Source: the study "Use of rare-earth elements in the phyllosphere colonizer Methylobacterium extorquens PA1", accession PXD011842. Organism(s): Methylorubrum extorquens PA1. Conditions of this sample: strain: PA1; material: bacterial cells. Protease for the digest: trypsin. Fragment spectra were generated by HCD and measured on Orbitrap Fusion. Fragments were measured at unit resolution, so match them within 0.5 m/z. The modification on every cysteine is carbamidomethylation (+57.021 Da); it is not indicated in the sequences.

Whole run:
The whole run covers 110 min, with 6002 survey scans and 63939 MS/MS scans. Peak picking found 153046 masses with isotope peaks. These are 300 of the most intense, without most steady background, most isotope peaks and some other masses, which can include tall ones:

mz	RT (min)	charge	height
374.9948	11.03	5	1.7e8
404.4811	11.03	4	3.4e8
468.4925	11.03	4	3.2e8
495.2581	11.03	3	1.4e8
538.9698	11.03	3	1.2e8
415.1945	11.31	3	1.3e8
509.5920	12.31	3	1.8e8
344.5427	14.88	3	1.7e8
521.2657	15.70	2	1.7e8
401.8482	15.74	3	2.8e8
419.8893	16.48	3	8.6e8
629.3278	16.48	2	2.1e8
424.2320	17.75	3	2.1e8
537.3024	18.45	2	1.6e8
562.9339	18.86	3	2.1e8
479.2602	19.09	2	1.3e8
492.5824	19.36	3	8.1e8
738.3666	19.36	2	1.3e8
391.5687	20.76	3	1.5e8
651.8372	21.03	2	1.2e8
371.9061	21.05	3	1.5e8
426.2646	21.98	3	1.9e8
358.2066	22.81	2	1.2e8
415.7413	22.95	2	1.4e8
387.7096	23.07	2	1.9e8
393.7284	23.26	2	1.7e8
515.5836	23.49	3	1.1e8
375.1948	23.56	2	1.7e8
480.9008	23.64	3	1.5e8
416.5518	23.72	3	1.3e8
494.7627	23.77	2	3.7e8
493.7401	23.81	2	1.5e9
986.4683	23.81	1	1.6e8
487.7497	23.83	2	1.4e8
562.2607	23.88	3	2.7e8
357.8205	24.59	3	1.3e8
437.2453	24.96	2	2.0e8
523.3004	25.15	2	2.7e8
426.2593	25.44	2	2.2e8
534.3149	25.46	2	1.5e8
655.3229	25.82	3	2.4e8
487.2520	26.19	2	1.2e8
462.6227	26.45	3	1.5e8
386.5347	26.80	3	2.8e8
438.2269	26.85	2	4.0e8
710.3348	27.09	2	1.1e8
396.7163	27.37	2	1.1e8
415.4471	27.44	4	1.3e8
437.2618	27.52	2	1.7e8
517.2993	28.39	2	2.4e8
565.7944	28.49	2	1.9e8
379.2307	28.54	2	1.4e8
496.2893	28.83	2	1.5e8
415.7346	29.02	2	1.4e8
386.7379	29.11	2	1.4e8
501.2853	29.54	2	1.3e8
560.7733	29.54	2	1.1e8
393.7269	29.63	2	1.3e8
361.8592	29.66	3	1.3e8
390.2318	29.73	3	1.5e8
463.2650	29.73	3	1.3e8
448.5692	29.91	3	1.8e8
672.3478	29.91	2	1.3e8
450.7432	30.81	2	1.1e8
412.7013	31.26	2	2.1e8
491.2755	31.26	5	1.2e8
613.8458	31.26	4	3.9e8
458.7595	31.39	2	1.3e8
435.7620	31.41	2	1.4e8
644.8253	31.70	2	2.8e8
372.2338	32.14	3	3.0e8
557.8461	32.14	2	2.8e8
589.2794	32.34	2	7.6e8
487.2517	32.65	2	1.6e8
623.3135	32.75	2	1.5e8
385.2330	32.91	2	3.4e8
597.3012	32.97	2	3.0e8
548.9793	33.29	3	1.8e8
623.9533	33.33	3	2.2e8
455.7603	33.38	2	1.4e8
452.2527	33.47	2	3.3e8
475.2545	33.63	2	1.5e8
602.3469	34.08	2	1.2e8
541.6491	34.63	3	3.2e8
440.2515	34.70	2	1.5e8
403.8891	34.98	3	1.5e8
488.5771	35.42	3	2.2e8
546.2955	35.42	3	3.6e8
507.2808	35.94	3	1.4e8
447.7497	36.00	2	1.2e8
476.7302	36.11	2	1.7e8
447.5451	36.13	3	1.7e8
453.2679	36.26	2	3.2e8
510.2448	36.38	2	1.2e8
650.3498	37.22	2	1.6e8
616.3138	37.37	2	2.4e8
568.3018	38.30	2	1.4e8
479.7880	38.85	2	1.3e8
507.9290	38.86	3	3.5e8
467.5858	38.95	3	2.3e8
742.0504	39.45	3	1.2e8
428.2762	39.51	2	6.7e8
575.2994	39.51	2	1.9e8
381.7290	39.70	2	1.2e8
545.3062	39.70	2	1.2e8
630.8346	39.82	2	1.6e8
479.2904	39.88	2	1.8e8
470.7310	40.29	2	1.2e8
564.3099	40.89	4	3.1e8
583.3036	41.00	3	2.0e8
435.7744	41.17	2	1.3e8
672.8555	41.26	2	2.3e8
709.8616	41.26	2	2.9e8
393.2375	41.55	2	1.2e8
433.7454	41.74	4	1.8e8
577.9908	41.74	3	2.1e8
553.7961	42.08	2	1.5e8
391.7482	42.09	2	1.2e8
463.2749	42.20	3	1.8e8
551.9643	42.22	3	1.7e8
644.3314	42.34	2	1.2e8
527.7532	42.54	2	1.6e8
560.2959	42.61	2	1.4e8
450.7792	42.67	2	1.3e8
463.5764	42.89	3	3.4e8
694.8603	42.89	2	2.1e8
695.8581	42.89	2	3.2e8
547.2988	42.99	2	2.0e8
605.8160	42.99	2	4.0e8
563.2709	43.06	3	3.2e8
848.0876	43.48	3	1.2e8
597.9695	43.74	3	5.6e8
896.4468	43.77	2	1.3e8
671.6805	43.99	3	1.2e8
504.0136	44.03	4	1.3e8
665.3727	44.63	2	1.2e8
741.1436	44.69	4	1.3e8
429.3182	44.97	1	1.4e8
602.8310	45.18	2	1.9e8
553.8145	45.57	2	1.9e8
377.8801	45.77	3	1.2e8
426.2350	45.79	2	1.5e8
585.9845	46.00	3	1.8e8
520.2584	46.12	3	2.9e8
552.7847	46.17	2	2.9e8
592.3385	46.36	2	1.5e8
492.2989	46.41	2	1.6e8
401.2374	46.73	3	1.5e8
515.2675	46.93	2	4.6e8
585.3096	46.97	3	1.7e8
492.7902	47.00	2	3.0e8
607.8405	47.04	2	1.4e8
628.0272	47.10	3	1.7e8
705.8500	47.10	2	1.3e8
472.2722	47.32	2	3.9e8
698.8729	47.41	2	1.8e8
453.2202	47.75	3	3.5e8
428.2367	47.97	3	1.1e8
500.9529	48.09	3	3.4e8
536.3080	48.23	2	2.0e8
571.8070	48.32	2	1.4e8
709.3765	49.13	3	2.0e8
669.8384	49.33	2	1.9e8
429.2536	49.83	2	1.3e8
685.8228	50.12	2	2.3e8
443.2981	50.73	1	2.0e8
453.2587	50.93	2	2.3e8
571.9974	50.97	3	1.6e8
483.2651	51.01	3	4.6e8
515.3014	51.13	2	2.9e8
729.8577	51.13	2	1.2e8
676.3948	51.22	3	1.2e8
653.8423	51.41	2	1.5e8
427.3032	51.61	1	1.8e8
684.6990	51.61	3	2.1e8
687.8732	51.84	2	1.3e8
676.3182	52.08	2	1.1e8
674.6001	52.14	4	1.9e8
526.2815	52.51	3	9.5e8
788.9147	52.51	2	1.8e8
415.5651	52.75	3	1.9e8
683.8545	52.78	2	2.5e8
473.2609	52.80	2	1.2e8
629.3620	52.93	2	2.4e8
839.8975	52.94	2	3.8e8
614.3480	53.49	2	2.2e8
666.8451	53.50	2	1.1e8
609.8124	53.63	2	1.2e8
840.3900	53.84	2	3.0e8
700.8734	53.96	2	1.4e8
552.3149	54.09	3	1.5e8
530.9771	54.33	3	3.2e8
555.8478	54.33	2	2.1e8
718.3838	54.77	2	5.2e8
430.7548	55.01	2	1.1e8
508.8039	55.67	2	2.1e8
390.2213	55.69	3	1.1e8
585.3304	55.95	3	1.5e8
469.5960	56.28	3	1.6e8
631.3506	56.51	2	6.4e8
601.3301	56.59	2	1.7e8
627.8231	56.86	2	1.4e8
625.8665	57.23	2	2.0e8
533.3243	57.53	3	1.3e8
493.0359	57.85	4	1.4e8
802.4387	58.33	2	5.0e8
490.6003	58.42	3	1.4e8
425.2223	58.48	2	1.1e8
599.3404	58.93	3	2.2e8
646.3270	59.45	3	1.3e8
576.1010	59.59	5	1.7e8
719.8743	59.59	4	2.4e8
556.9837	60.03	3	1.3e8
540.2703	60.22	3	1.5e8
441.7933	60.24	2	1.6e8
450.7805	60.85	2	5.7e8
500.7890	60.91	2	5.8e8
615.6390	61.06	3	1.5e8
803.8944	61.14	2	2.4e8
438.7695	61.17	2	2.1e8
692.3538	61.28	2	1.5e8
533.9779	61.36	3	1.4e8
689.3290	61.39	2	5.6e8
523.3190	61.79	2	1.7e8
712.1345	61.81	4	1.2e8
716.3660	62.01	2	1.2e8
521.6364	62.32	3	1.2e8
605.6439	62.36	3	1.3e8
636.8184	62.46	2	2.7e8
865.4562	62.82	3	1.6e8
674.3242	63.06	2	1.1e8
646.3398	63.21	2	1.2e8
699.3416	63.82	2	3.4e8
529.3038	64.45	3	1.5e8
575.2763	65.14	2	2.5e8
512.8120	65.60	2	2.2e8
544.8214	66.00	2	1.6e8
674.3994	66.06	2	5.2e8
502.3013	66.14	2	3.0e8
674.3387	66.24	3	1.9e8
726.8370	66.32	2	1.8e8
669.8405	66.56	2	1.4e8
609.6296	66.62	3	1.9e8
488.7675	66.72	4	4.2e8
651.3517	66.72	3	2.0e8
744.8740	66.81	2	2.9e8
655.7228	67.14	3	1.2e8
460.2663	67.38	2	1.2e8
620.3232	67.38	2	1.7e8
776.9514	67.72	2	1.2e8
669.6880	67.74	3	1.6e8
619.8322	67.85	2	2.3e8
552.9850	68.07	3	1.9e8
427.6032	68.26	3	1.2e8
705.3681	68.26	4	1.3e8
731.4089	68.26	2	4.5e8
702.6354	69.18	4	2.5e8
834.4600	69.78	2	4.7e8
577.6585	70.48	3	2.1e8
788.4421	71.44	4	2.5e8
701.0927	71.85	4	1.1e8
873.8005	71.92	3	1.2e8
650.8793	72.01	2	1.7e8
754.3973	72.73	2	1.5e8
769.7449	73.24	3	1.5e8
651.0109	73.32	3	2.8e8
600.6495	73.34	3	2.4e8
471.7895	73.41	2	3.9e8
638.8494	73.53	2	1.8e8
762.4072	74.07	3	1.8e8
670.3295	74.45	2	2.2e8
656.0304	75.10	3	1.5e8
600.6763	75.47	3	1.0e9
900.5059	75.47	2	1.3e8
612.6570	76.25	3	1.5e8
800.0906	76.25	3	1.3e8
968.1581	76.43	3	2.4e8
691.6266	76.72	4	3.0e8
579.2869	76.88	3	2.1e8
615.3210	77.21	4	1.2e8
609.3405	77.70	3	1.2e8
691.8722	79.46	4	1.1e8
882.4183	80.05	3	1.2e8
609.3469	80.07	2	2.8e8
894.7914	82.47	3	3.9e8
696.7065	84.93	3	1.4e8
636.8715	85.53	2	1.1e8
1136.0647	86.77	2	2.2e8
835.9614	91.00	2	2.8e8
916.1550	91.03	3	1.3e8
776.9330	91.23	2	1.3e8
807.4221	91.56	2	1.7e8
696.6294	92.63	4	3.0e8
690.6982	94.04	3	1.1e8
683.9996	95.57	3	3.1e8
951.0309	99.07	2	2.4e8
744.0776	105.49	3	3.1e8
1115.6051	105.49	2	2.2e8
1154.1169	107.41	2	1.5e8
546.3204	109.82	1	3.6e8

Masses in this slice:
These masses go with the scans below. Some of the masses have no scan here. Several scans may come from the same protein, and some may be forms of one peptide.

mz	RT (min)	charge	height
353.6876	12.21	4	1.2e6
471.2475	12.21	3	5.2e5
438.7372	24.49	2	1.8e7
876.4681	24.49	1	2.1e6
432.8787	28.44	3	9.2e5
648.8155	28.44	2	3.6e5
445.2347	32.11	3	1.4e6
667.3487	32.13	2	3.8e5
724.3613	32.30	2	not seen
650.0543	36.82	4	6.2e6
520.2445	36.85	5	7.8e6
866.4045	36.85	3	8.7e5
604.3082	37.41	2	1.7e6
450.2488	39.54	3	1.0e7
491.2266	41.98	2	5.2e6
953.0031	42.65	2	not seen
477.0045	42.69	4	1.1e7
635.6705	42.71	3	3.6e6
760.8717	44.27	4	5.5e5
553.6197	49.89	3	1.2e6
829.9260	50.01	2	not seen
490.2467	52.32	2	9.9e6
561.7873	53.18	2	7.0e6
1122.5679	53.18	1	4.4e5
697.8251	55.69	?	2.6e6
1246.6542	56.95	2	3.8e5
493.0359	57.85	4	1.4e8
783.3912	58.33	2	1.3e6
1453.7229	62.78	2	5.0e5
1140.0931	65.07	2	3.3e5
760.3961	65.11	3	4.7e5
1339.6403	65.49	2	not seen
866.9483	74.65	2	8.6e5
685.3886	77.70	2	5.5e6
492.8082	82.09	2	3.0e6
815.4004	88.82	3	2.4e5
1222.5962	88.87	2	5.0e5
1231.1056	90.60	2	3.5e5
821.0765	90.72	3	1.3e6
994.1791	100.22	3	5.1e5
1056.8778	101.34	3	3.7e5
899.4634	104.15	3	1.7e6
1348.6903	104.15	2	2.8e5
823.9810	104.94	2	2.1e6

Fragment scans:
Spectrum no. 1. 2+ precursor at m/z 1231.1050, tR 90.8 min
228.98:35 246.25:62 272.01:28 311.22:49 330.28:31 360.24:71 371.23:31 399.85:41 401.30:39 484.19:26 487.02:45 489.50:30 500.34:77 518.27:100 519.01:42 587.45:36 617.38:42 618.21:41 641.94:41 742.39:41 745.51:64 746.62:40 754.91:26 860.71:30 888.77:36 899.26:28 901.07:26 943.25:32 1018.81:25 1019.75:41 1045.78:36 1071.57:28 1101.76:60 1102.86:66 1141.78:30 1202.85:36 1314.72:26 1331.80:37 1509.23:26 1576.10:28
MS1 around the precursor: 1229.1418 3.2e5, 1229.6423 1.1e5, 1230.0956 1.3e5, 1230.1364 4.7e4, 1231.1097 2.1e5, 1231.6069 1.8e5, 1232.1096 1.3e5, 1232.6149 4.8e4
Best match: ASMEVIQQMLQTGAEVQEQNVK
Reliability: 90%
From: DUF937 domain-containing protein (KEC54_14620, A0AAX3W9V4, Methylorubrum extorquens)
Ions assigned:
246.25  y2 +VK
360.24  y3 +N
617.38  y5 +EQ
745.51  y6 +Q
1101.76  y10
1202.85  y11 +T
518.27  b5
401.30  b4-18
500.34  b5-18
742.39  b7-17
746.62  y6 M+1

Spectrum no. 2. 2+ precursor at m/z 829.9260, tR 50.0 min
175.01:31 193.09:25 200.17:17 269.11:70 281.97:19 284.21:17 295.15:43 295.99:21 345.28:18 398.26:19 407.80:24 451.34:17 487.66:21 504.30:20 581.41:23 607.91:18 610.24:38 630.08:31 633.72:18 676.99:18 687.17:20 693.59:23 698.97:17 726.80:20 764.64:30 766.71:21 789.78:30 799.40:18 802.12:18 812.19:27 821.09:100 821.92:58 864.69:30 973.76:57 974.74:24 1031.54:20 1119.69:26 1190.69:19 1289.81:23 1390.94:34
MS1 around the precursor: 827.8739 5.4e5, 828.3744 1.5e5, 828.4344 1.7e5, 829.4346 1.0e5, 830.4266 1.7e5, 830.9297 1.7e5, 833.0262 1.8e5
Best match: HMTVAQNIAYGLNAR
Reliability: 99%
From: Sulfate ABC transporter ATP-binding protein (BK022_17275, A0A1S1NYA3, Methylorubrum extorquens)
Ions assigned:
175.01  y1 +R
693.59  y6
764.64  y7 +A
1119.69  y10 +QNI
1190.69  y11 +A
1289.81  y12 +V
1390.94  y13 +T
269.11  b2 +HM
687.17  y13-18^2
451.34  b4-18
821.09  p-18^2

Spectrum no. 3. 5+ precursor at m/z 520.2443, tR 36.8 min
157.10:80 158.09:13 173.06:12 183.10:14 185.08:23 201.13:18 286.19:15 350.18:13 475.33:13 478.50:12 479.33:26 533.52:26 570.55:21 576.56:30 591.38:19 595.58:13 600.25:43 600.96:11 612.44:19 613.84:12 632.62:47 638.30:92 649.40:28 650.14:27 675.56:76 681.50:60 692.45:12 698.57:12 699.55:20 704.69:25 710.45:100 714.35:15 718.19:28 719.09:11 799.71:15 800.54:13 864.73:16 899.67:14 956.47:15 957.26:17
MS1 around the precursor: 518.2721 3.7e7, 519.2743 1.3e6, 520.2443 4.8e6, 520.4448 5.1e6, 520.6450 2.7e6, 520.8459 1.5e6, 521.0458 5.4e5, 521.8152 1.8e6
Best match: ALGDLSENAEYHAAKEAQSHNEGR
Reliability: 99%
From: Transcription elongation factor GreA (greA, A0A1S1P4F8, Methylorubrum extorquens)
Ions assigned:
475.33  y4
612.44  y5 +H
699.55  y6 +S
649.40  y12^2
718.19  y13^2 +H
479.33  y13^3
799.71  y14^2 +Y
533.52  y14^3
576.56  y15^3 +E
899.67  y16^2 +A
600.25  y16^3
956.47  y17^2 +N
638.30  y17^3
710.45  y19^3 +SE
185.08  b2 +AL
591.38  b17^3
157.10  a2 or y1-18

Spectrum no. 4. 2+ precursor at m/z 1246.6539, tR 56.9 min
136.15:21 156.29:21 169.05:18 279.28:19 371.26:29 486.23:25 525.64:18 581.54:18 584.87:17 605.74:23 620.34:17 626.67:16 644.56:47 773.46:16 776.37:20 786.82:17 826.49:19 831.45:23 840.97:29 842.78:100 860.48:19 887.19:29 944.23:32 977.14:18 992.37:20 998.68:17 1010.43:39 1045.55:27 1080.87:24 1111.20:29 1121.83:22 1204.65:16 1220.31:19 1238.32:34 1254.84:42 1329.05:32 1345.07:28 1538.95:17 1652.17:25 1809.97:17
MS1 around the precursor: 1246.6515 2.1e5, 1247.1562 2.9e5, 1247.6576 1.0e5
Best match: GRLEQVGTPDEVQENPVSPTVLK
Reliability: 60%
Not ruled out: another sequence or form [40%]
From: Sulfate ABC transporter ATP-binding protein (BK022_17275, A0A1S1NYA3, Methylorubrum extorquens), if the peptide is right
Ions assigned:
644.56  y6
840.97  y8 +PV
1652.17  y15
826.49  y15^2
1809.97  y17 +GT
1538.95  b14
626.67  y6-18
1010.43  y19-18^2

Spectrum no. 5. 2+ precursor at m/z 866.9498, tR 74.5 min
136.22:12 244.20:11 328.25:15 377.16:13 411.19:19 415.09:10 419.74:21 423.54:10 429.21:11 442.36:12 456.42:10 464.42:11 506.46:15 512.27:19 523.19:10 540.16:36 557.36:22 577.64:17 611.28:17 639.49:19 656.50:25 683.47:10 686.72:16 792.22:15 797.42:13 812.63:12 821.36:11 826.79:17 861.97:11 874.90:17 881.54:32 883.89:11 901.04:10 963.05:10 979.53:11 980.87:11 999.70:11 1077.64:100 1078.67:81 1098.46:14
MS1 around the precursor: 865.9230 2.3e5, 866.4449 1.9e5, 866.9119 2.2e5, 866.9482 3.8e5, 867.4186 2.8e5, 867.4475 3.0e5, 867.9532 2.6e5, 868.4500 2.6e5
Best match: VTQNNVPVPMYIMAR
Reliability: 90%
From: Bicarbonate-binding protein (BK022_01330, A0A1S1PAA2, Methylorubrum extorquens)
Ions assigned:
377.16  y3 +MAR
881.54  y7
1077.64  y9 +PV
557.36  b5
656.50  b6 +V
639.49  b6-17
136.22  Imm-Y
1078.67  y9 M+1

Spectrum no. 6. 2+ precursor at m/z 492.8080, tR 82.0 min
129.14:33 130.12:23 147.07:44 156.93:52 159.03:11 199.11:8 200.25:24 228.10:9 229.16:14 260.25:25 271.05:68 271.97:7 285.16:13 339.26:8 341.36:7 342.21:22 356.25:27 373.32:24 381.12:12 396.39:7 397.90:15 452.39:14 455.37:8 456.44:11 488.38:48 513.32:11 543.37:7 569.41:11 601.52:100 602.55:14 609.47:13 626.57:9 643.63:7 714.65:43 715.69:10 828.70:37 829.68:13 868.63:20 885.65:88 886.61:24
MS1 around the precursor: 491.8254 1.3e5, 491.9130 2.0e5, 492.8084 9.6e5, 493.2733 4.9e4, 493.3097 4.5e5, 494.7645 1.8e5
Best match: VGNLLDLIK
Reliability: 99%
From: Sulfate ABC transporter ATP-binding protein (BK022_17275, A0A1S1NYA3, Methylorubrum extorquens)
Ions assigned:
147.07  y1 +K
260.25  y2 +I
373.32  y3 +L
488.38  y4 +D
601.52  y5 +L
714.65  y6 +L
828.70  y7 +N
885.65  y8 +G
156.93  b2 +VG
271.05  b3 +N
868.63  y8-17
129.14  a2
356.25  y3-17 or a4
602.55  y5 M+1
715.69  y6 M+1
829.68  y7 M+1
886.61  y8 M+1

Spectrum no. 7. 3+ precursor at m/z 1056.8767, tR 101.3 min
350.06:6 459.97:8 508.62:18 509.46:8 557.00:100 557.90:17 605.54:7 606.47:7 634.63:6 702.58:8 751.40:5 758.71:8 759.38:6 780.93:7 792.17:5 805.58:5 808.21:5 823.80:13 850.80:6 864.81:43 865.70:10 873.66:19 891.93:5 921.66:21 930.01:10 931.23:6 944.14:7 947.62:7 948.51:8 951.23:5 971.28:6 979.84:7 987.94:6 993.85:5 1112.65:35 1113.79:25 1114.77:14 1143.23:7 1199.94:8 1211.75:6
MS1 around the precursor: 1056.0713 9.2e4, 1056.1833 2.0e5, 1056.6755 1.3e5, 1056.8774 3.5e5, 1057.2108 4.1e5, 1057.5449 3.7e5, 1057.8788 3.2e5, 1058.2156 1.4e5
Best match: YWLAAGGIDPDKDIETIVVPPPQMVANMK
Reliability: 90%
From: Bicarbonate-binding protein (BK022_01330, A0A1S1PAA2, Methylorubrum extorquens)
Ions assigned:
459.97  y8^2
508.62  y9^2 +P
1112.65  y10 +P
557.00  y10^2
1211.75  y11 +V
606.47  y11^2
605.54  b5
947.62  b9
758.71  b14^2
873.66  b16^2 +ET
930.01  b17^2 +I
979.84  b18^2 +V
864.81  b16-18^2
1113.79  y10 M+1

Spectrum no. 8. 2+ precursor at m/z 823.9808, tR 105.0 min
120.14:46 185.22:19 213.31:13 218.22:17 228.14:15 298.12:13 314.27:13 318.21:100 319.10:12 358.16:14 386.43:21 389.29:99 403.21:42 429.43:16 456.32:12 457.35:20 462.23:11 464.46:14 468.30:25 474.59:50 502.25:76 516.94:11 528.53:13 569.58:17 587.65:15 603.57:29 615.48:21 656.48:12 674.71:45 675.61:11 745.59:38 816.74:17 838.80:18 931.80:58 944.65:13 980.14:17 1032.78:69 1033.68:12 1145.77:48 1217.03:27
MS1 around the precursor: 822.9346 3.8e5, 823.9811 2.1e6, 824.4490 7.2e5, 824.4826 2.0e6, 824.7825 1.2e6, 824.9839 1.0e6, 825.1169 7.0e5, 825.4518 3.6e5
Best match: LGFIALTDAAPLFVAK
Reliability: 99%
From: Bicarbonate-binding protein (BK022_01330, A0A1S1PAA2, Methylorubrum extorquens)
Ions assigned:
218.22  y2 +AK
464.46  y4 +FV
674.71  y6 +PL
745.59  y7 +A
816.74  y8 +A
931.80  y9 +D
1032.78  y10 +T
516.94  y10^2
1145.77  y11 +L
1217.03  y12 +A
318.21  b3 +LGF
502.25  b5 +IA
615.48  b6 +L
587.65  a6
656.48  y6-18 or y13-18^2
120.14  Imm-F
675.61  y6 M+1
1033.68  y10 M+1

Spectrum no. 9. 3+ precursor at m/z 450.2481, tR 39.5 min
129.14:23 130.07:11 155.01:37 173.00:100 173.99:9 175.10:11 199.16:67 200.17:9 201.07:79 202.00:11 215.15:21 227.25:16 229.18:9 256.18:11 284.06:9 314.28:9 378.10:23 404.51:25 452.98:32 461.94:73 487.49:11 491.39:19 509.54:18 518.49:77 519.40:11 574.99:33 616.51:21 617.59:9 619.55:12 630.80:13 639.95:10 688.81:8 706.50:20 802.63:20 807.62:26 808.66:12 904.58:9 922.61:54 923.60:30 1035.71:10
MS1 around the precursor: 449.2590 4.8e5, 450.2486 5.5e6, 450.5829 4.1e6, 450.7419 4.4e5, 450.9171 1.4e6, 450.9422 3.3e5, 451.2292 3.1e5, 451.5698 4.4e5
Best match: AEIIDTSKLSGSK
Reliability: 99%
From: Transcription elongation factor GreA (greA, A0A1S1P4F8, Methylorubrum extorquens)
Ions assigned:
378.10  y4
491.39  y5 +L
619.55  y6 +K
706.50  y7 +S
807.62  y8 +T
404.51  y8^2
922.61  y9 +D
461.94  y9^2
1035.71  y10 +I
518.49  y10^2
574.99  y11^2 +I
201.07  b2 +AE
314.28  b3 +I
129.14  y1-18
904.58  y9-18
452.98  y9-18^2
509.54  y10-18^2
173.00  a2
808.66  y8 M+1
923.60  y9 M+1

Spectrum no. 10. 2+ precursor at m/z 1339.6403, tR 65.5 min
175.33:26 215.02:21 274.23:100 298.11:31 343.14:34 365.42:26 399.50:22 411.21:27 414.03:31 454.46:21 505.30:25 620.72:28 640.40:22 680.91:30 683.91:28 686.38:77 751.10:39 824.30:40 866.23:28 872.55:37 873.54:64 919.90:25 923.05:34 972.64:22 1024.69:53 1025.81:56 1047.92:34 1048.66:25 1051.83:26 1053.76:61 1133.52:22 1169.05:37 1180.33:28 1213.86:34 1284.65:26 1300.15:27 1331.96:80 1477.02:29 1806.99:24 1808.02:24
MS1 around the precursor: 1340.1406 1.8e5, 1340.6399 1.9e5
Best match: LLDEDTEEEKTYQLVGEPEADVR
Reliability: 90%
From: Transcription elongation factor GreA (greA, A0A1S1P4F8, Methylorubrum extorquens)
Ions assigned:
175.33  y1 +R
274.23  y2 +V
686.38  y6
872.55  y8 +GE
1477.02  y13
1169.05  y20^2
1806.99  b15
1808.02  b15 M+1

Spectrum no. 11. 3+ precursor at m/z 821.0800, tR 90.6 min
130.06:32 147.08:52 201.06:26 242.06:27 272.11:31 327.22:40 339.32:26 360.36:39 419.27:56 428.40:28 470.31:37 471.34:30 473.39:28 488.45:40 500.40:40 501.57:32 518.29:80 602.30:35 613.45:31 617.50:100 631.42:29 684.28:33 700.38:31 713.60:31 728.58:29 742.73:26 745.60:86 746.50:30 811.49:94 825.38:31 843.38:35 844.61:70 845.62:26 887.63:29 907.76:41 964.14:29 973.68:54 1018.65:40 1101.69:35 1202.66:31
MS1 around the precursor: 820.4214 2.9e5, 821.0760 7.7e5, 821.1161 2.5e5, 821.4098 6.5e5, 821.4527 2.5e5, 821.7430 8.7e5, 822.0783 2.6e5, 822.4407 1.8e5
Same neutral mass as scan 1, at another charge and at about the same time. The peaks in common include scan 1's b5, y3, y5, y6, y10 and y11.
Best match: ASMEVIQQMLQTGAEVQEQNVK
Reliability: 90%
From: DUF937 domain-containing protein (KEC54_14620, A0AAX3W9V4, Methylorubrum extorquens)
Ions assigned:
147.08  y1 +K
360.36  y3 +NV
488.45  y4 +Q
617.50  y5 +E
745.60  y6 +Q
844.61  y7 +V
973.68  y8 +E
1101.69  y10 +GA
1202.66  y11 +T
602.30  y11^2
419.27  b4
518.29  b5 +V
631.42  b6 +I
887.63  b8 +QQ
1018.65  b9 +M
728.58  y6-17
500.40  b5-18
613.45  b6-18
746.50  y6 M+1
845.62  y7 M+1

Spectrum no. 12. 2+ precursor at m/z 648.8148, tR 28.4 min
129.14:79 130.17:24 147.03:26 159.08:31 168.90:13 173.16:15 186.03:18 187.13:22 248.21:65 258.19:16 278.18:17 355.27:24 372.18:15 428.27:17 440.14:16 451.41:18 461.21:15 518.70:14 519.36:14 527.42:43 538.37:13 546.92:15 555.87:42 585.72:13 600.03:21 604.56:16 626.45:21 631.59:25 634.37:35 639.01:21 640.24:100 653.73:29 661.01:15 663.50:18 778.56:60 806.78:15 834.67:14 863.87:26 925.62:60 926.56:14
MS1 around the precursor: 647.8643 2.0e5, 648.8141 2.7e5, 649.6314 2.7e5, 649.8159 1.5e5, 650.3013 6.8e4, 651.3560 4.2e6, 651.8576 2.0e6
Best match: WGKFDAQTDTK
Reliability: 99%
From: Bicarbonate-binding protein (BK022_01330, A0A1S1PAA2, Methylorubrum extorquens)
Ions assigned:
147.03  y1 +K
248.21  y2 +T
663.50  y6
778.56  y7 +D
925.62  y8 +F
527.42  y9^2 +K
555.87  y10^2 +G
372.18  b3 +WGK
519.36  b4 +F
634.37  b5 +D
129.14  y1-18
355.27  b3-17
640.24  p-18^2
926.56  y8 M+1

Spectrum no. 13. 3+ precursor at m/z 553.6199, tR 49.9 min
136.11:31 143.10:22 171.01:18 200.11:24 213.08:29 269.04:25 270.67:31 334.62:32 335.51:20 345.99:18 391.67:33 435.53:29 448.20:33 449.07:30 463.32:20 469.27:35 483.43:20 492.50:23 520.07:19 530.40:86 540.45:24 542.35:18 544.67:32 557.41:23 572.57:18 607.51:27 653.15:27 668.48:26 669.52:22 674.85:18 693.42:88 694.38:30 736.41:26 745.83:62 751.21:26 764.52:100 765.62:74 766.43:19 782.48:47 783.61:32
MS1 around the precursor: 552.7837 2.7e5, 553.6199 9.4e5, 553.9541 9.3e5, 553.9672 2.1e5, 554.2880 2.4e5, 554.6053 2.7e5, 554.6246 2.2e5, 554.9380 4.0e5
Best match: HMTVAQNIAYGLNAR
Reliability: 99%
From: Sulfate ABC transporter ATP-binding protein (BK022_17275, A0A1S1NYA3, Methylorubrum extorquens)
Ions assigned:
530.40  y5
693.42  y6 +Y
764.52  y7 +A
469.27  b4
540.45  b5 +A
270.67  b5^2
668.48  b6 +Q
782.48  b7 +N
391.67  b7^2
448.20  b8^2 +I
136.11  Imm-Y
694.38  y6 M+1

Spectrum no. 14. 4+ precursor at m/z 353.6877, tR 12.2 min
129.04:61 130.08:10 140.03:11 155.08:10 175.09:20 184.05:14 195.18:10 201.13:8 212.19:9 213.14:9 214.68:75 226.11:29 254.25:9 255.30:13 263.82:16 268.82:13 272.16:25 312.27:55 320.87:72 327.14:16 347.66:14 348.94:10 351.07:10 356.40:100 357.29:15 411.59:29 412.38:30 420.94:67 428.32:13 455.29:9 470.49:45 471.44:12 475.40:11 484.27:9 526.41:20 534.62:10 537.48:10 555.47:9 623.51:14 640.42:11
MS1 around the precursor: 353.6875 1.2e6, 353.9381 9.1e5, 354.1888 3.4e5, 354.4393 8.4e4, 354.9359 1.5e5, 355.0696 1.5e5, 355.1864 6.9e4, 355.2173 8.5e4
Best match: QTDKVEAPDRPR
Reliability: 99%
From: Uncharacterized protein (KEC54_26920, A0A2N9AIA9, Methylorubrum extorquens)
Ions assigned:
175.09  y1 +R
272.16  y2 +P
428.32  y3 +R
214.68  y3^2
640.42  y5 +PD
320.87  y5^2
356.40  y6^2 +A
420.94  y7^2 +E
470.49  y8^2 +V
534.62  y9^2 +K
254.25  y2-18
212.19  b2-18
213.14  b2-17
327.14  b3-18
455.29  b4-18

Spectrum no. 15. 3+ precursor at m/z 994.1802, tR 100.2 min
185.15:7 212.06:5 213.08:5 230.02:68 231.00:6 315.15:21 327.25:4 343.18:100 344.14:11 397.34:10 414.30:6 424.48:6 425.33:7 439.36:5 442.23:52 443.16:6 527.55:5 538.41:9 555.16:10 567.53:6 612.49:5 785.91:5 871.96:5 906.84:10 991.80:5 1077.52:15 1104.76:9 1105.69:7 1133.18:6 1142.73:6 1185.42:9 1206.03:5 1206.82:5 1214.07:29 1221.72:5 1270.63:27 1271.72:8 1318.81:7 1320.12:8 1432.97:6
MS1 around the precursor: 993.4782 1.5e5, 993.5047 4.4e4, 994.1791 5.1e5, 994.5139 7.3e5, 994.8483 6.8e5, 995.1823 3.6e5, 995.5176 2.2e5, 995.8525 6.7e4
Best match: DNLVLGSEGNGIDGAHILTPMPYLISAGR
Reliability: 90%
From: Bicarbonate-binding protein (BK022_01330, A0A1S1PAA2, Methylorubrum extorquens)
Ions assigned:
1104.76  y10
1318.81  y12 +LT
906.84  y17^2
991.80  y19^2 +GI
1077.52  y21^2 +GN
1185.42  y23^2 +SE
1214.07  y24^2 +G
1270.63  y25^2 +L
230.02  b2 +DN
343.18  b3 +L
442.23  b4 +V
555.16  b5 +L
612.49  b6 +G
212.06  b2-18
425.33  b4-17
538.41  b5-17
315.15  a3
414.30  a4
443.16  b4 M+1
1105.69  y10 M+1

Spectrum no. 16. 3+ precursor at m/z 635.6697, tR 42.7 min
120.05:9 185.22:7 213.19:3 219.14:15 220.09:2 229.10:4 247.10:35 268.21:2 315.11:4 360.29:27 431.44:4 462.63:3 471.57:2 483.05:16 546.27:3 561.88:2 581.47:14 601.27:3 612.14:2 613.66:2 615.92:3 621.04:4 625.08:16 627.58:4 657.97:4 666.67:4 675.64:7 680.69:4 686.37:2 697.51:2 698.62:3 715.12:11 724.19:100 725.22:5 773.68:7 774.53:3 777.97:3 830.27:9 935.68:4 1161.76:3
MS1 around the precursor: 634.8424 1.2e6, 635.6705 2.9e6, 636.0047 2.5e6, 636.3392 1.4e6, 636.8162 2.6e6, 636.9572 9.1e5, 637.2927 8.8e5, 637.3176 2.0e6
Best match: FVLVPTSPETHGHQSLR
Reliability: 99%
From: Putative hydrolase (TK0001_1400, A0A1P8QPI9, Methylorubrum extorquens)
Ions assigned:
697.51  y6
935.68  y8 +TH
1161.76  y10 +PE
581.47  y10^2
625.08  y11^2 +S
675.64  y12^2 +T
724.19  y13^2 +P
483.05  y13^3
773.68  y14^2 +V
830.27  y15^2 +L
247.10  b2 +FV
360.29  b3 +L
615.92  y11-18^2
715.12  y13-18^2
229.10  b2-18
219.14  a2
431.44  a4
120.05  Imm-F

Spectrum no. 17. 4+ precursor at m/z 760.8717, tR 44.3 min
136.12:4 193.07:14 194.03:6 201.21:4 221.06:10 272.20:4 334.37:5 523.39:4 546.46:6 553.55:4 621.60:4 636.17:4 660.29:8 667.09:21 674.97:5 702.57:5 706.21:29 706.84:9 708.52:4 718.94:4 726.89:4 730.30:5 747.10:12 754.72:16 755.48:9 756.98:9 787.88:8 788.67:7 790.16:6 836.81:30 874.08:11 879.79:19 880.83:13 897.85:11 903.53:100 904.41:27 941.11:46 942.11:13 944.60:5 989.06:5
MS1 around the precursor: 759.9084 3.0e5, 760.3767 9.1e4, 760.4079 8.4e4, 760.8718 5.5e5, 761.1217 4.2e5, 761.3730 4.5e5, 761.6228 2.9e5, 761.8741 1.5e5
Best match: GYLAEFVRQPEATTEKESSSERPEGSR
Reliability: 90%
From: Putative hydrolase (TK0001_1400, A0A1P8QPI9, Methylorubrum extorquens)
Ions assigned:
546.46  y10^2
674.97  y12^2 +KE
790.16  y14^2 +TE
989.06  y18^2
702.57  y19^3 +Q
754.72  y20^3 +R
836.81  y22^3 +FV
879.79  y23^3 +E
903.53  y24^3 +A
221.06  b2 +GY
334.37  b3 +L
730.30  y13-18^2
193.07  a2
136.12  Imm-Y

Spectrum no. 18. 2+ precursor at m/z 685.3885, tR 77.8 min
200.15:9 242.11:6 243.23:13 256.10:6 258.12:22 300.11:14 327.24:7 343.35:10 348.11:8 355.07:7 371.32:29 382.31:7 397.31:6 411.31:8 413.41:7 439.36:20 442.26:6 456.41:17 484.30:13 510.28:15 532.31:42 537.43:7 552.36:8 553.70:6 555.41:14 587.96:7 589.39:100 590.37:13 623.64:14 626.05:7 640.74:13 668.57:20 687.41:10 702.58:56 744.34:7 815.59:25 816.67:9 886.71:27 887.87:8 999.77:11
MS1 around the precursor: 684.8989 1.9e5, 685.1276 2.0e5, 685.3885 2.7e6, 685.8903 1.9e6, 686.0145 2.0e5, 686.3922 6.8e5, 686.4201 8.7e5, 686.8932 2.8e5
Best match: AGELLALLGPSGSGK
Reliability: 99%
From: Sulfate ABC transporter ATP-binding protein (BK022_17275, A0A1S1NYA3, Methylorubrum extorquens)
Ions assigned:
348.11  y4
532.31  y6 +PS
589.39  y7 +G
702.58  y8 +L
815.59  y9 +L
886.71  y10 +A
999.77  y11 +L
258.12  b3 +AGE
371.32  b4 +L
484.30  b5 +L
555.41  b6 +A
668.57  b7 +L
537.43  b6-18
343.35  a4
456.41  a5
590.37  y7 M+1
816.67  y9 M+1
887.87  y10 M+1

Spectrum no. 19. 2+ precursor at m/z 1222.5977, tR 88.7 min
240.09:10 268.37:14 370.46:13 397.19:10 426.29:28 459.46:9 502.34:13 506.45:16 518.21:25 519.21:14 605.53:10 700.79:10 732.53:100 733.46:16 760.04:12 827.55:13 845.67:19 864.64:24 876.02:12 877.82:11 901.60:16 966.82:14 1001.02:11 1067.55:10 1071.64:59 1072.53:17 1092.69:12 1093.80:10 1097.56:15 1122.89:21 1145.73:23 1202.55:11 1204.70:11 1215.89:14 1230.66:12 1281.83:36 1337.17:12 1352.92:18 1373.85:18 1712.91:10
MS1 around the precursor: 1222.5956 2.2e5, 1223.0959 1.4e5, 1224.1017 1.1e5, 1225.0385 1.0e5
Best match: LGTDASGFDLDAPLPEIPESNASK
Reliability: 90%
From: LLM class flavin-dependent oxidoreductase (KEC54_17265, A0AAX3W9R9, Methylorubrum extorquens)
Ions assigned:
506.45  y5
732.53  y7 +PE
845.67  y8 +I
1071.64  y10 +PE
1281.83  y12 +PL
1352.92  y13 +A
864.64  b9
1092.69  b11 +LD
1373.85  b14 +APL
1712.91  b17 +PEI
827.55  y8-18
1145.73  b12-18
733.46  y7 M+1
1072.53  y10 M+1
1093.80  b11 M+1

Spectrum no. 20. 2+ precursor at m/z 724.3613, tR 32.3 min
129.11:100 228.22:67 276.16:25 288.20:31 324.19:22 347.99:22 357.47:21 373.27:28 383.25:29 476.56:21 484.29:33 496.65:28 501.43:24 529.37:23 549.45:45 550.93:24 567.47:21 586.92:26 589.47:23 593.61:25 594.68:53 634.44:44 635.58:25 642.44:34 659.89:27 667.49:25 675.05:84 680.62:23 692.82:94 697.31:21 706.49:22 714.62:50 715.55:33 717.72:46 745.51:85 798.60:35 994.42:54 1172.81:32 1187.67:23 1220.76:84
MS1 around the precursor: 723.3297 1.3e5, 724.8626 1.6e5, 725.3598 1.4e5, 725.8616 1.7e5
Best match: VKLLDEDTEEEK
Reliability: 60%
Not ruled out: another sequence or form [40%]
From: Transcription elongation factor GreA (greA, A0A1S1P4F8, Methylorubrum extorquens), if the peptide is right
Ions assigned:
276.16  y2 +EK
994.42  y8
1220.76  y10 +LL
675.05  y11^2 +K
228.22  b2 +VK
1172.81  b10
586.92  b10^2
129.11  y1-18
324.19  b3-17
680.62  b6-18

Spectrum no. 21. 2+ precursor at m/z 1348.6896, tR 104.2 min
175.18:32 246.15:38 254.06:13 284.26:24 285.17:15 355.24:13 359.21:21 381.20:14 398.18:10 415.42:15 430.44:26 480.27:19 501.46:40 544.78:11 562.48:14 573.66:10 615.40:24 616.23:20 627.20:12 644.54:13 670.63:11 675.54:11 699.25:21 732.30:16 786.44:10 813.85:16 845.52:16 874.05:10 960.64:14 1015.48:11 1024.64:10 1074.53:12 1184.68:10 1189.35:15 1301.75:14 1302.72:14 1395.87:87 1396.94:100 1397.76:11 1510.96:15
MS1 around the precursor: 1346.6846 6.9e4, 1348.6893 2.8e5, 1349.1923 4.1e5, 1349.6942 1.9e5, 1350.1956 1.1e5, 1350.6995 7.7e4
Best match: VLAVNFADDELNPPQLDVMNAALAR
Reliability: 99%
From: Putative hydrolase (TK0001_1400, A0A1P8QPI9, Methylorubrum extorquens)
Ions assigned:
175.18  y1 +R
246.15  y2 +A
359.21  y3 +L
430.44  y4 +A
501.46  y5 +A
615.40  y6 +N
845.52  y8 +VM
960.64  y9 +D
1395.87  y13
284.26  b3 +VLA
644.54  b6 +VNF
1074.53  b10
1301.75  b12 +LN
1184.68  y11-17
480.27  b5-17
355.24  a4
1302.72  b12 M+1

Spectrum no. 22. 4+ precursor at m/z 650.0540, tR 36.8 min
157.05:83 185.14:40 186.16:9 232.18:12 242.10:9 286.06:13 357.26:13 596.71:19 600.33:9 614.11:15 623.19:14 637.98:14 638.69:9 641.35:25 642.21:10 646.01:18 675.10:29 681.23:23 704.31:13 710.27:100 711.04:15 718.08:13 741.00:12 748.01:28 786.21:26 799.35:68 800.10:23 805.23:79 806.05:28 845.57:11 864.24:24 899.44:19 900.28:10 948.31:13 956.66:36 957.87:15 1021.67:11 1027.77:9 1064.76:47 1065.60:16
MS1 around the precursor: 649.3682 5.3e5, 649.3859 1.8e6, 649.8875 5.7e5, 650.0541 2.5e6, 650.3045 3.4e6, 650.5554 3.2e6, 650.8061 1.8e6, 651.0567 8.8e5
The same neutral mass as scan 3, in a different charge state and at about the same time. The peaks in common include that scan's b2, y13^2, y14^2, y16^2, y16^3, y17^2 and y19^3.
Best match: ALGDLSENAEYHAAKEAQSHNEGR
Reliability: 99%
From: Transcription elongation factor GreA (greA, A0A1S1P4F8, Methylorubrum extorquens)
Ions assigned:
232.18  y2 +GR
614.11  y11^2
718.08  y13^2 +HA
799.35  y14^2 +Y
864.24  y15^2 +E
899.44  y16^2 +A
600.33  y16^3
956.66  y17^2 +N
1064.76  y19^2 +SE
710.27  y19^3
748.01  y20^3 +L
805.23  y22^3 +GD
185.14  b2 +AL
242.10  b3 +G
357.26  b4 +D
157.05  a2 or y1-18
681.23  y18^3 or y6-18
786.21  b15^2 or y21^3

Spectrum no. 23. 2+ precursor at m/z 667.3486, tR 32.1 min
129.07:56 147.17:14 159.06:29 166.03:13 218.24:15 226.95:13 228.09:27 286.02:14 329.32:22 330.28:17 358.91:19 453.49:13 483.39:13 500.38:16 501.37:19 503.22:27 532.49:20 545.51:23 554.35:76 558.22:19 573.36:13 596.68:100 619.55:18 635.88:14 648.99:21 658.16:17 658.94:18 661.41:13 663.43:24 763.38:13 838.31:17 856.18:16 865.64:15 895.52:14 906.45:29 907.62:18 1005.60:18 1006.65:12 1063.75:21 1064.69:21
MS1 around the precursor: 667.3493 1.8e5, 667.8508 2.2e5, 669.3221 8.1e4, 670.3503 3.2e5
Best match: AAWVDKYPNAAK
Reliability: 99%
From: Bicarbonate-binding protein (BK022_01330, A0A1S1PAA2, Methylorubrum extorquens)
Ions assigned:
147.17  y1 +K
218.24  y2 +A
500.38  y5 +PNA
663.43  y6 +Y
906.45  y8 +DK
1005.60  y9 +V
596.68  y10^2 +W
329.32  b3 +AAW
129.07  y1-18
483.39  y5-17
159.06  Imm-W
907.62  y8 M+1
1006.65  y9 M+1

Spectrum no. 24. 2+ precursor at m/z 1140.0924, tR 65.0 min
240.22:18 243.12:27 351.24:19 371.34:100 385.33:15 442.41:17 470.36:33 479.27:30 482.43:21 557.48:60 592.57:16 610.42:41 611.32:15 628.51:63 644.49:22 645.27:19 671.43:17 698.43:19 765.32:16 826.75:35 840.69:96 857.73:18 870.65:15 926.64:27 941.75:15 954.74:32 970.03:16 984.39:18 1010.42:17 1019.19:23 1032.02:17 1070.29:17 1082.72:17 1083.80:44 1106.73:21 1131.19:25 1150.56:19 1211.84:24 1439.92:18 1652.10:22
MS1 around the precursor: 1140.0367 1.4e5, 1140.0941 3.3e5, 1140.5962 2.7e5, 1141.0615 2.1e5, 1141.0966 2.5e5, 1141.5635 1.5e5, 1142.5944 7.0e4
Best match: LEQVGTPDEVQENPVSPTVLK
Reliability: 99%
From: Sulfate ABC transporter ATP-binding protein (BK022_17275, A0A1S1NYA3, Methylorubrum extorquens)
Ions assigned:
557.48  y5
644.49  y6 +S
840.69  y8 +PV
954.74  y9 +N
1083.80  y10 +E
1211.84  y11 +Q
1439.92  y13 +EV
1652.10  y15 +PD
826.75  y15^2
1019.19  y19^2
371.34  b3 +LEQ
470.36  b4 +V
628.51  b6 +GT
1010.42  y19-18^2
610.42  b6-18
442.41  a4
941.75  a9
1131.19  p-18^2
611.32  b6-18 M+1

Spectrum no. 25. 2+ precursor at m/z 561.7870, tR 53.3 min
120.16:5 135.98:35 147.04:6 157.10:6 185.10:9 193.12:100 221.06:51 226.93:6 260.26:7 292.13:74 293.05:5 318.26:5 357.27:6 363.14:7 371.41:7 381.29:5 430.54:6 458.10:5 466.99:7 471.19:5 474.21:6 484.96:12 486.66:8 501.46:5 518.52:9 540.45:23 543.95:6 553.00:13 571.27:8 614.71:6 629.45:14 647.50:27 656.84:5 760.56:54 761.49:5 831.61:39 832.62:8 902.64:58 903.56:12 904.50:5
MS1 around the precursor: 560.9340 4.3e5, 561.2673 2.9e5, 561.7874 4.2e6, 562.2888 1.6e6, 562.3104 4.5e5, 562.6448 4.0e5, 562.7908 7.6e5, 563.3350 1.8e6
Best match: GYAALEEELK
Reliability: 99%
From: Transcription elongation factor GreA (greA, A0A1S1P4F8, Methylorubrum extorquens)
Ions assigned:
260.26  y2 +LK
518.52  y4 +EE
647.50  y5 +E
760.56  y6 +L
831.61  y7 +A
902.64  y8 +A
221.06  b2 +GY
292.13  b3 +A
363.14  b4 +A
371.41  y3-18
501.46  y4-17
629.45  y5-18
193.12  a2
553.00  p-18^2
135.98  Imm-Y
761.49  y6 M+1
832.62  y7 M+1
903.56  y8 M+1

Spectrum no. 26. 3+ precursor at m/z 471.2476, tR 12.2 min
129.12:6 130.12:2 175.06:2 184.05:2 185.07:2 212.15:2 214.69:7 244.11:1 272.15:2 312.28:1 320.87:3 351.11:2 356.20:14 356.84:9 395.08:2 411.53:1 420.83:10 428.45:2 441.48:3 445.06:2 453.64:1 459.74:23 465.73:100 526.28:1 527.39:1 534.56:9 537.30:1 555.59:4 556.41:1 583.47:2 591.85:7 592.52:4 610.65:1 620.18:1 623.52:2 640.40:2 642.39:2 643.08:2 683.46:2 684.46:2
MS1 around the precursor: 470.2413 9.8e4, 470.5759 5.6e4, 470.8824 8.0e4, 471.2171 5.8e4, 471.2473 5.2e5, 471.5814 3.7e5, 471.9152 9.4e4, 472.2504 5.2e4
Same neutral mass as scan 14, at another charge and at about the same time. Shared peaks include that scan's y3^2, y5^2, y6^2, y7^2 and y9^2.
Best match: QTDKVEAPDRPR
Reliability: 99%
From: Uncharacterized protein (KEC54_26920, A0A2N9AIA9, Methylorubrum extorquens)
Ions assigned:
214.69  y3^2 +RPR
320.87  y5^2 +PD
356.20  y6^2 +A
420.83  y7^2 +E
534.56  y9^2 +KV
591.85  y10^2 +D
395.08  y10^3
351.11  b6^2

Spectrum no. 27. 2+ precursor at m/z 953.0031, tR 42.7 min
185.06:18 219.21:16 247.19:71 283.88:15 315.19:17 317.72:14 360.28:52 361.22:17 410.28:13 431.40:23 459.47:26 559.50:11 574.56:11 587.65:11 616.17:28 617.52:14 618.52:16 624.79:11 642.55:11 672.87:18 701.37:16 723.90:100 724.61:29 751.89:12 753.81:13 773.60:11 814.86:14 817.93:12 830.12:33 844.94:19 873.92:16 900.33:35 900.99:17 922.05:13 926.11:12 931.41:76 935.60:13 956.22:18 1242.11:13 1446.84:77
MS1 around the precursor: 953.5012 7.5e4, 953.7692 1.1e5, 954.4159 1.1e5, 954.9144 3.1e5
Same neutral mass as scan 16, at another charge and at about the same time. Shared peaks include scan 16's b2, b3, y8, y13^2, y14^2 and y15^2.
Best match: FVLVPTSPETHGHQSLR
Reliability: 90%
From: Putative hydrolase (TK0001_1400, A0A1P8QPI9, Methylorubrum extorquens)
Ions assigned:
935.60  y8
1446.84  y13
723.90  y13^2
773.60  y14^2 +V
830.12  y15^2 +L
247.19  b2 +FV
360.28  b3 +L
459.47  b4 +V
219.21  a2
431.40  a4
361.22  b3 M+1

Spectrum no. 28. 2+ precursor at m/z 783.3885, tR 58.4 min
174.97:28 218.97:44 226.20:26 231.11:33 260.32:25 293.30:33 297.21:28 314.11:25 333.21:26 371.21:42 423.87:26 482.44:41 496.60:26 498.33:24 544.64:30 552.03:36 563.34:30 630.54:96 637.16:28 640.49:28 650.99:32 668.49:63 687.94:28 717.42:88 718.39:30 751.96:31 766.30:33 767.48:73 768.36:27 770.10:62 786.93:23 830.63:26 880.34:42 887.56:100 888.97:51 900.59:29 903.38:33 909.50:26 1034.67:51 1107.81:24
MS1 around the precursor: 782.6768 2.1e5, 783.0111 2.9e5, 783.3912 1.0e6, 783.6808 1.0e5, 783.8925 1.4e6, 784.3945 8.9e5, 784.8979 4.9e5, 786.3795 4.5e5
Best match: AFGQQFGLSPEQTR
Reliability: 99%
From: DUF937 domain-containing protein (KEC54_14620, A0AAX3W9V4, Methylorubrum extorquens)
Ions assigned:
174.97  y1 +R
630.54  y5
717.42  y6 +S
830.63  y7 +L
887.56  y8 +G
1034.67  y9 +F
218.97  b2 +AF
637.16  y11-18^2

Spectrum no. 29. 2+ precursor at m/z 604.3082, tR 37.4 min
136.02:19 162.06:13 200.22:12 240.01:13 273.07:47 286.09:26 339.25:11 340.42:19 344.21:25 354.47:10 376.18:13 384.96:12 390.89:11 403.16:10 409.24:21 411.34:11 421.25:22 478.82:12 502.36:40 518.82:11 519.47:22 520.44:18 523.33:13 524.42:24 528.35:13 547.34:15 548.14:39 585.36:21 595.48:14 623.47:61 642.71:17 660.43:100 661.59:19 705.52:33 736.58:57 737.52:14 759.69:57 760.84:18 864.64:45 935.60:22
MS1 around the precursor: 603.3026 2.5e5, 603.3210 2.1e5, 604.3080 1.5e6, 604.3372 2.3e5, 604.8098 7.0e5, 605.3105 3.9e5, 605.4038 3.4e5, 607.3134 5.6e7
Best match: SGQAQIVDYAR
Reliability: 99%
From: LLM class flavin-dependent oxidoreductase (KEC54_17265, A0AAX3W9R9, Methylorubrum extorquens)
Ions assigned:
409.24  y3 +YAR
524.42  y4 +D
623.47  y5 +V
736.58  y6 +I
864.64  y7 +Q
935.60  y8 +A
273.07  b3 +SGQ
344.21  b4 +A
585.36  b6 +QI
595.48  p-18^2
136.02  Imm-Y
737.52  y6 M+1

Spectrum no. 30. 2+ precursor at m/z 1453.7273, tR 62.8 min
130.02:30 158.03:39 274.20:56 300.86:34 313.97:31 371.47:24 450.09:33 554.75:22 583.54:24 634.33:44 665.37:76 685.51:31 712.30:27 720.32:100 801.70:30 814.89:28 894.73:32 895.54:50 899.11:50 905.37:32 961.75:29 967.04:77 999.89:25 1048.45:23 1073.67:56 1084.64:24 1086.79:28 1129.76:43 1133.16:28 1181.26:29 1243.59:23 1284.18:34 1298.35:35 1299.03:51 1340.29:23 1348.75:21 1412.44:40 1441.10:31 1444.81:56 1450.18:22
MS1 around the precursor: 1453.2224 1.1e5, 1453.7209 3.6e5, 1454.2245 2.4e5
Best match: unknown

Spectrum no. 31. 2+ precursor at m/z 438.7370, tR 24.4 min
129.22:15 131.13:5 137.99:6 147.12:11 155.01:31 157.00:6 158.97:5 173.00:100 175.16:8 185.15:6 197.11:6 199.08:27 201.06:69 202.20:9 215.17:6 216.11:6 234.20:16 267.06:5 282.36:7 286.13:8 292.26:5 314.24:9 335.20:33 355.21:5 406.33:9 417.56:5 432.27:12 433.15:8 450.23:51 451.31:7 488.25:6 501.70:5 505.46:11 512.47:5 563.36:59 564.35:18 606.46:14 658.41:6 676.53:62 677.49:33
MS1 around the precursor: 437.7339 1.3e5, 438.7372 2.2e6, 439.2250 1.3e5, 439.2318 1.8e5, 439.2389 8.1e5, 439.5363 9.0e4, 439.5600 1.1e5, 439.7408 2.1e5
Relative to scan 9, this peptide measures about 472.26 Da lighter. Recurring here: scan 9's b2 and b3. Shifted by that mass: scan 9's y6 to 147.12 (y1 here), y7 to 234.20 (y2 here), y8 to 335.20 (y3 here), y9 to 450.23 (y4 here), y10 to 563.36 (y5 here).
Best match: AEIIDTSK
Reliability: 99%
From: Transcription elongation factor GreA (greA, A0A1S1P4F8, Methylorubrum extorquens)
Ions assigned:
147.12  y1 +K
234.20  y2 +S
335.20  y3 +T
450.23  y4 +D
563.36  y5 +I
282.36  y5^2
676.53  y6 +I
201.06  b2 +AE
314.24  b3 +I
129.22  y1-18
216.11  y2-18
432.27  y4-18
658.41  y6-18
173.00  a2
286.13  a3
451.31  y4 M+1
564.35  y5 M+1
677.49  y6 M+1

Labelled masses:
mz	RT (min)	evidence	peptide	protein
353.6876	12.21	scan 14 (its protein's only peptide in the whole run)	QTDKVEAPDRPR	Uncharacterized protein (A0A2N9AIA9) (rests on one peptide)
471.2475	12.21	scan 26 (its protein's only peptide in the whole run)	QTDKVEAPDRPR	Uncharacterized protein (A0A2N9AIA9) (rests on one peptide)
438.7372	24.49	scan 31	AEIIDTSK	greA
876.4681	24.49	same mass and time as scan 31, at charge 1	AEIIDTSK	greA
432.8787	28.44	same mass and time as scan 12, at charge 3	WGKFDAQTDTK	Bicarbonate-binding protein (A0A1S1PAA2)
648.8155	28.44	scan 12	WGKFDAQTDTK	Bicarbonate-binding protein (A0A1S1PAA2)
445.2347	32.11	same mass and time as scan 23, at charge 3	AAWVDKYPNAAK	Bicarbonate-binding protein (A0A1S1PAA2)
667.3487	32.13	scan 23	AAWVDKYPNAAK	Bicarbonate-binding protein (A0A1S1PAA2)
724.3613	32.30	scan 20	VKLLDEDTEEEK (uncertain)	greA, if the peptide is right
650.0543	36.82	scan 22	ALGDLSENAEYHAAKEAQSHNEGR	greA
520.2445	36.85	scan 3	ALGDLSENAEYHAAKEAQSHNEGR	greA
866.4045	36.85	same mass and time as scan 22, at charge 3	ALGDLSENAEYHAAKEAQSHNEGR	greA
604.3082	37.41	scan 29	SGQAQIVDYAR	LLM class flavin-dependent oxidoreductase (A0AAX3W9R9)
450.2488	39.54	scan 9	AEIIDTSKLSGSK	greA
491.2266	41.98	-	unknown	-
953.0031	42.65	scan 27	FVLVPTSPETHGHQSLR	Putative hydrolase (A0A1P8QPI9)
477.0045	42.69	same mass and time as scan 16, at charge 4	FVLVPTSPETHGHQSLR	Putative hydrolase (A0A1P8QPI9)
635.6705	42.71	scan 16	FVLVPTSPETHGHQSLR	Putative hydrolase (A0A1P8QPI9)
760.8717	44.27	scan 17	GYLAEFVRQPEATTEKESSSERPEGSR	Putative hydrolase (A0A1P8QPI9)
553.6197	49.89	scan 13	HMTVAQNIAYGLNAR	Sulfate ABC transporter ATP-binding protein (A0A1S1NYA3)
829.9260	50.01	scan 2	HMTVAQNIAYGLNAR	Sulfate ABC transporter ATP-binding protein (A0A1S1NYA3)
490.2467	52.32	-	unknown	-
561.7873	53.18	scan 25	GYAALEEELK	greA
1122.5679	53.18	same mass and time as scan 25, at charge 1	GYAALEEELK	greA
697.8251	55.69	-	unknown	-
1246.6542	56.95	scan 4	GRLEQVGTPDEVQENPVSPTVLK (uncertain)	Sulfate ABC transporter ATP-binding protein (A0A1S1NYA3), if the peptide is right
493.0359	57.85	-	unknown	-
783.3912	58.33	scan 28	AFGQQFGLSPEQTR	DUF937 domain-containing protein (A0AAX3W9V4)
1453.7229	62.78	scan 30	unknown	-
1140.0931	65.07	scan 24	LEQVGTPDEVQENPVSPTVLK	Sulfate ABC transporter ATP-binding protein (A0A1S1NYA3)
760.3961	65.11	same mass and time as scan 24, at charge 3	LEQVGTPDEVQENPVSPTVLK	Sulfate ABC transporter ATP-binding protein (A0A1S1NYA3)
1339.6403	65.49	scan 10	LLDEDTEEEKTYQLVGEPEADVR	greA
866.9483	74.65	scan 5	VTQNNVPVPMYIMAR	Bicarbonate-binding protein (A0A1S1PAA2)
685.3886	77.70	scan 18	AGELLALLGPSGSGK	Sulfate ABC transporter ATP-binding protein (A0A1S1NYA3)
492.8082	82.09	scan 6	VGNLLDLIK	Sulfate ABC transporter ATP-binding protein (A0A1S1NYA3)
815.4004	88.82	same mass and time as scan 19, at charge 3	LGTDASGFDLDAPLPEIPESNASK	LLM class flavin-dependent oxidoreductase (A0AAX3W9R9)
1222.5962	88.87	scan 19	LGTDASGFDLDAPLPEIPESNASK	LLM class flavin-dependent oxidoreductase (A0AAX3W9R9)
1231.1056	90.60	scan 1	ASMEVIQQMLQTGAEVQEQNVK	DUF937 domain-containing protein (A0AAX3W9V4)
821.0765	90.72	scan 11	ASMEVIQQMLQTGAEVQEQNVK	DUF937 domain-containing protein (A0AAX3W9V4)
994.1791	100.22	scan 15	DNLVLGSEGNGIDGAHILTPMPYLISAGR	Bicarbonate-binding protein (A0A1S1PAA2)
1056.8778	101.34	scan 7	YWLAAGGIDPDKDIETIVVPPPQMVANMK	Bicarbonate-binding protein (A0A1S1PAA2)
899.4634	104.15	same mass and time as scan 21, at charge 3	VLAVNFADDELNPPQLDVMNAALAR	Putative hydrolase (A0A1P8QPI9)
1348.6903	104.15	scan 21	VLAVNFADDELNPPQLDVMNAALAR	Putative hydrolase (A0A1P8QPI9)
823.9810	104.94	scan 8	LGFIALTDAAPLFVAK	Bicarbonate-binding protein (A0A1S1PAA2)

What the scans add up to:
- Scans 1, 11 and 28: 2 peptides of DUF937 domain-containing protein (KEC54_14620, A0AAX3W9V4, Methylorubrum extorquens). These scans cover residues 18-31 and 192-213 of its 256 residues.
- Scans 2, 6, 13, 18 and 24: 4 peptides of Sulfate ABC transporter ATP-binding protein (BK022_17275, A0A1S1NYA3, Methylorubrum extorquens). These scans cover residues 31-45, 92-106, 121-129 and 219-239 of its 347 residues. Scan 4 may belong here too.
- Scans 3, 9, 10, 22, 25 and 31: 5 peptides of Transcription elongation factor GreA (greA, A0A1S1P4F8, Methylorubrum extorquens). These scans cover residues 12-21, 40-63, 74-86 and 95-117 of its 160 residues. Scan 20 may belong here too.
- Scans 5, 7, 8, 12, 15 and 23: 6 peptides of Bicarbonate-binding protein (BK022_01330, A0A1S1PAA2, Methylorubrum extorquens). These scans cover residues 49-64, 90-133, 190-218, 263-274 and 361-371 of its 430 residues.
- Scans 16, 17, 21 and 27: 3 peptides of Putative hydrolase (TK0001_1400, A0A1P8QPI9, Methylorubrum extorquens). These scans cover residues 308-332, 338-354 and 361-387 of its 387 residues.
- Scans 19 and 29: 2 peptides of LLM class flavin-dependent oxidoreductase (KEC54_17265, A0AAX3W9R9, Methylorubrum extorquens). These scans cover residues 312-346 of its 444 residues.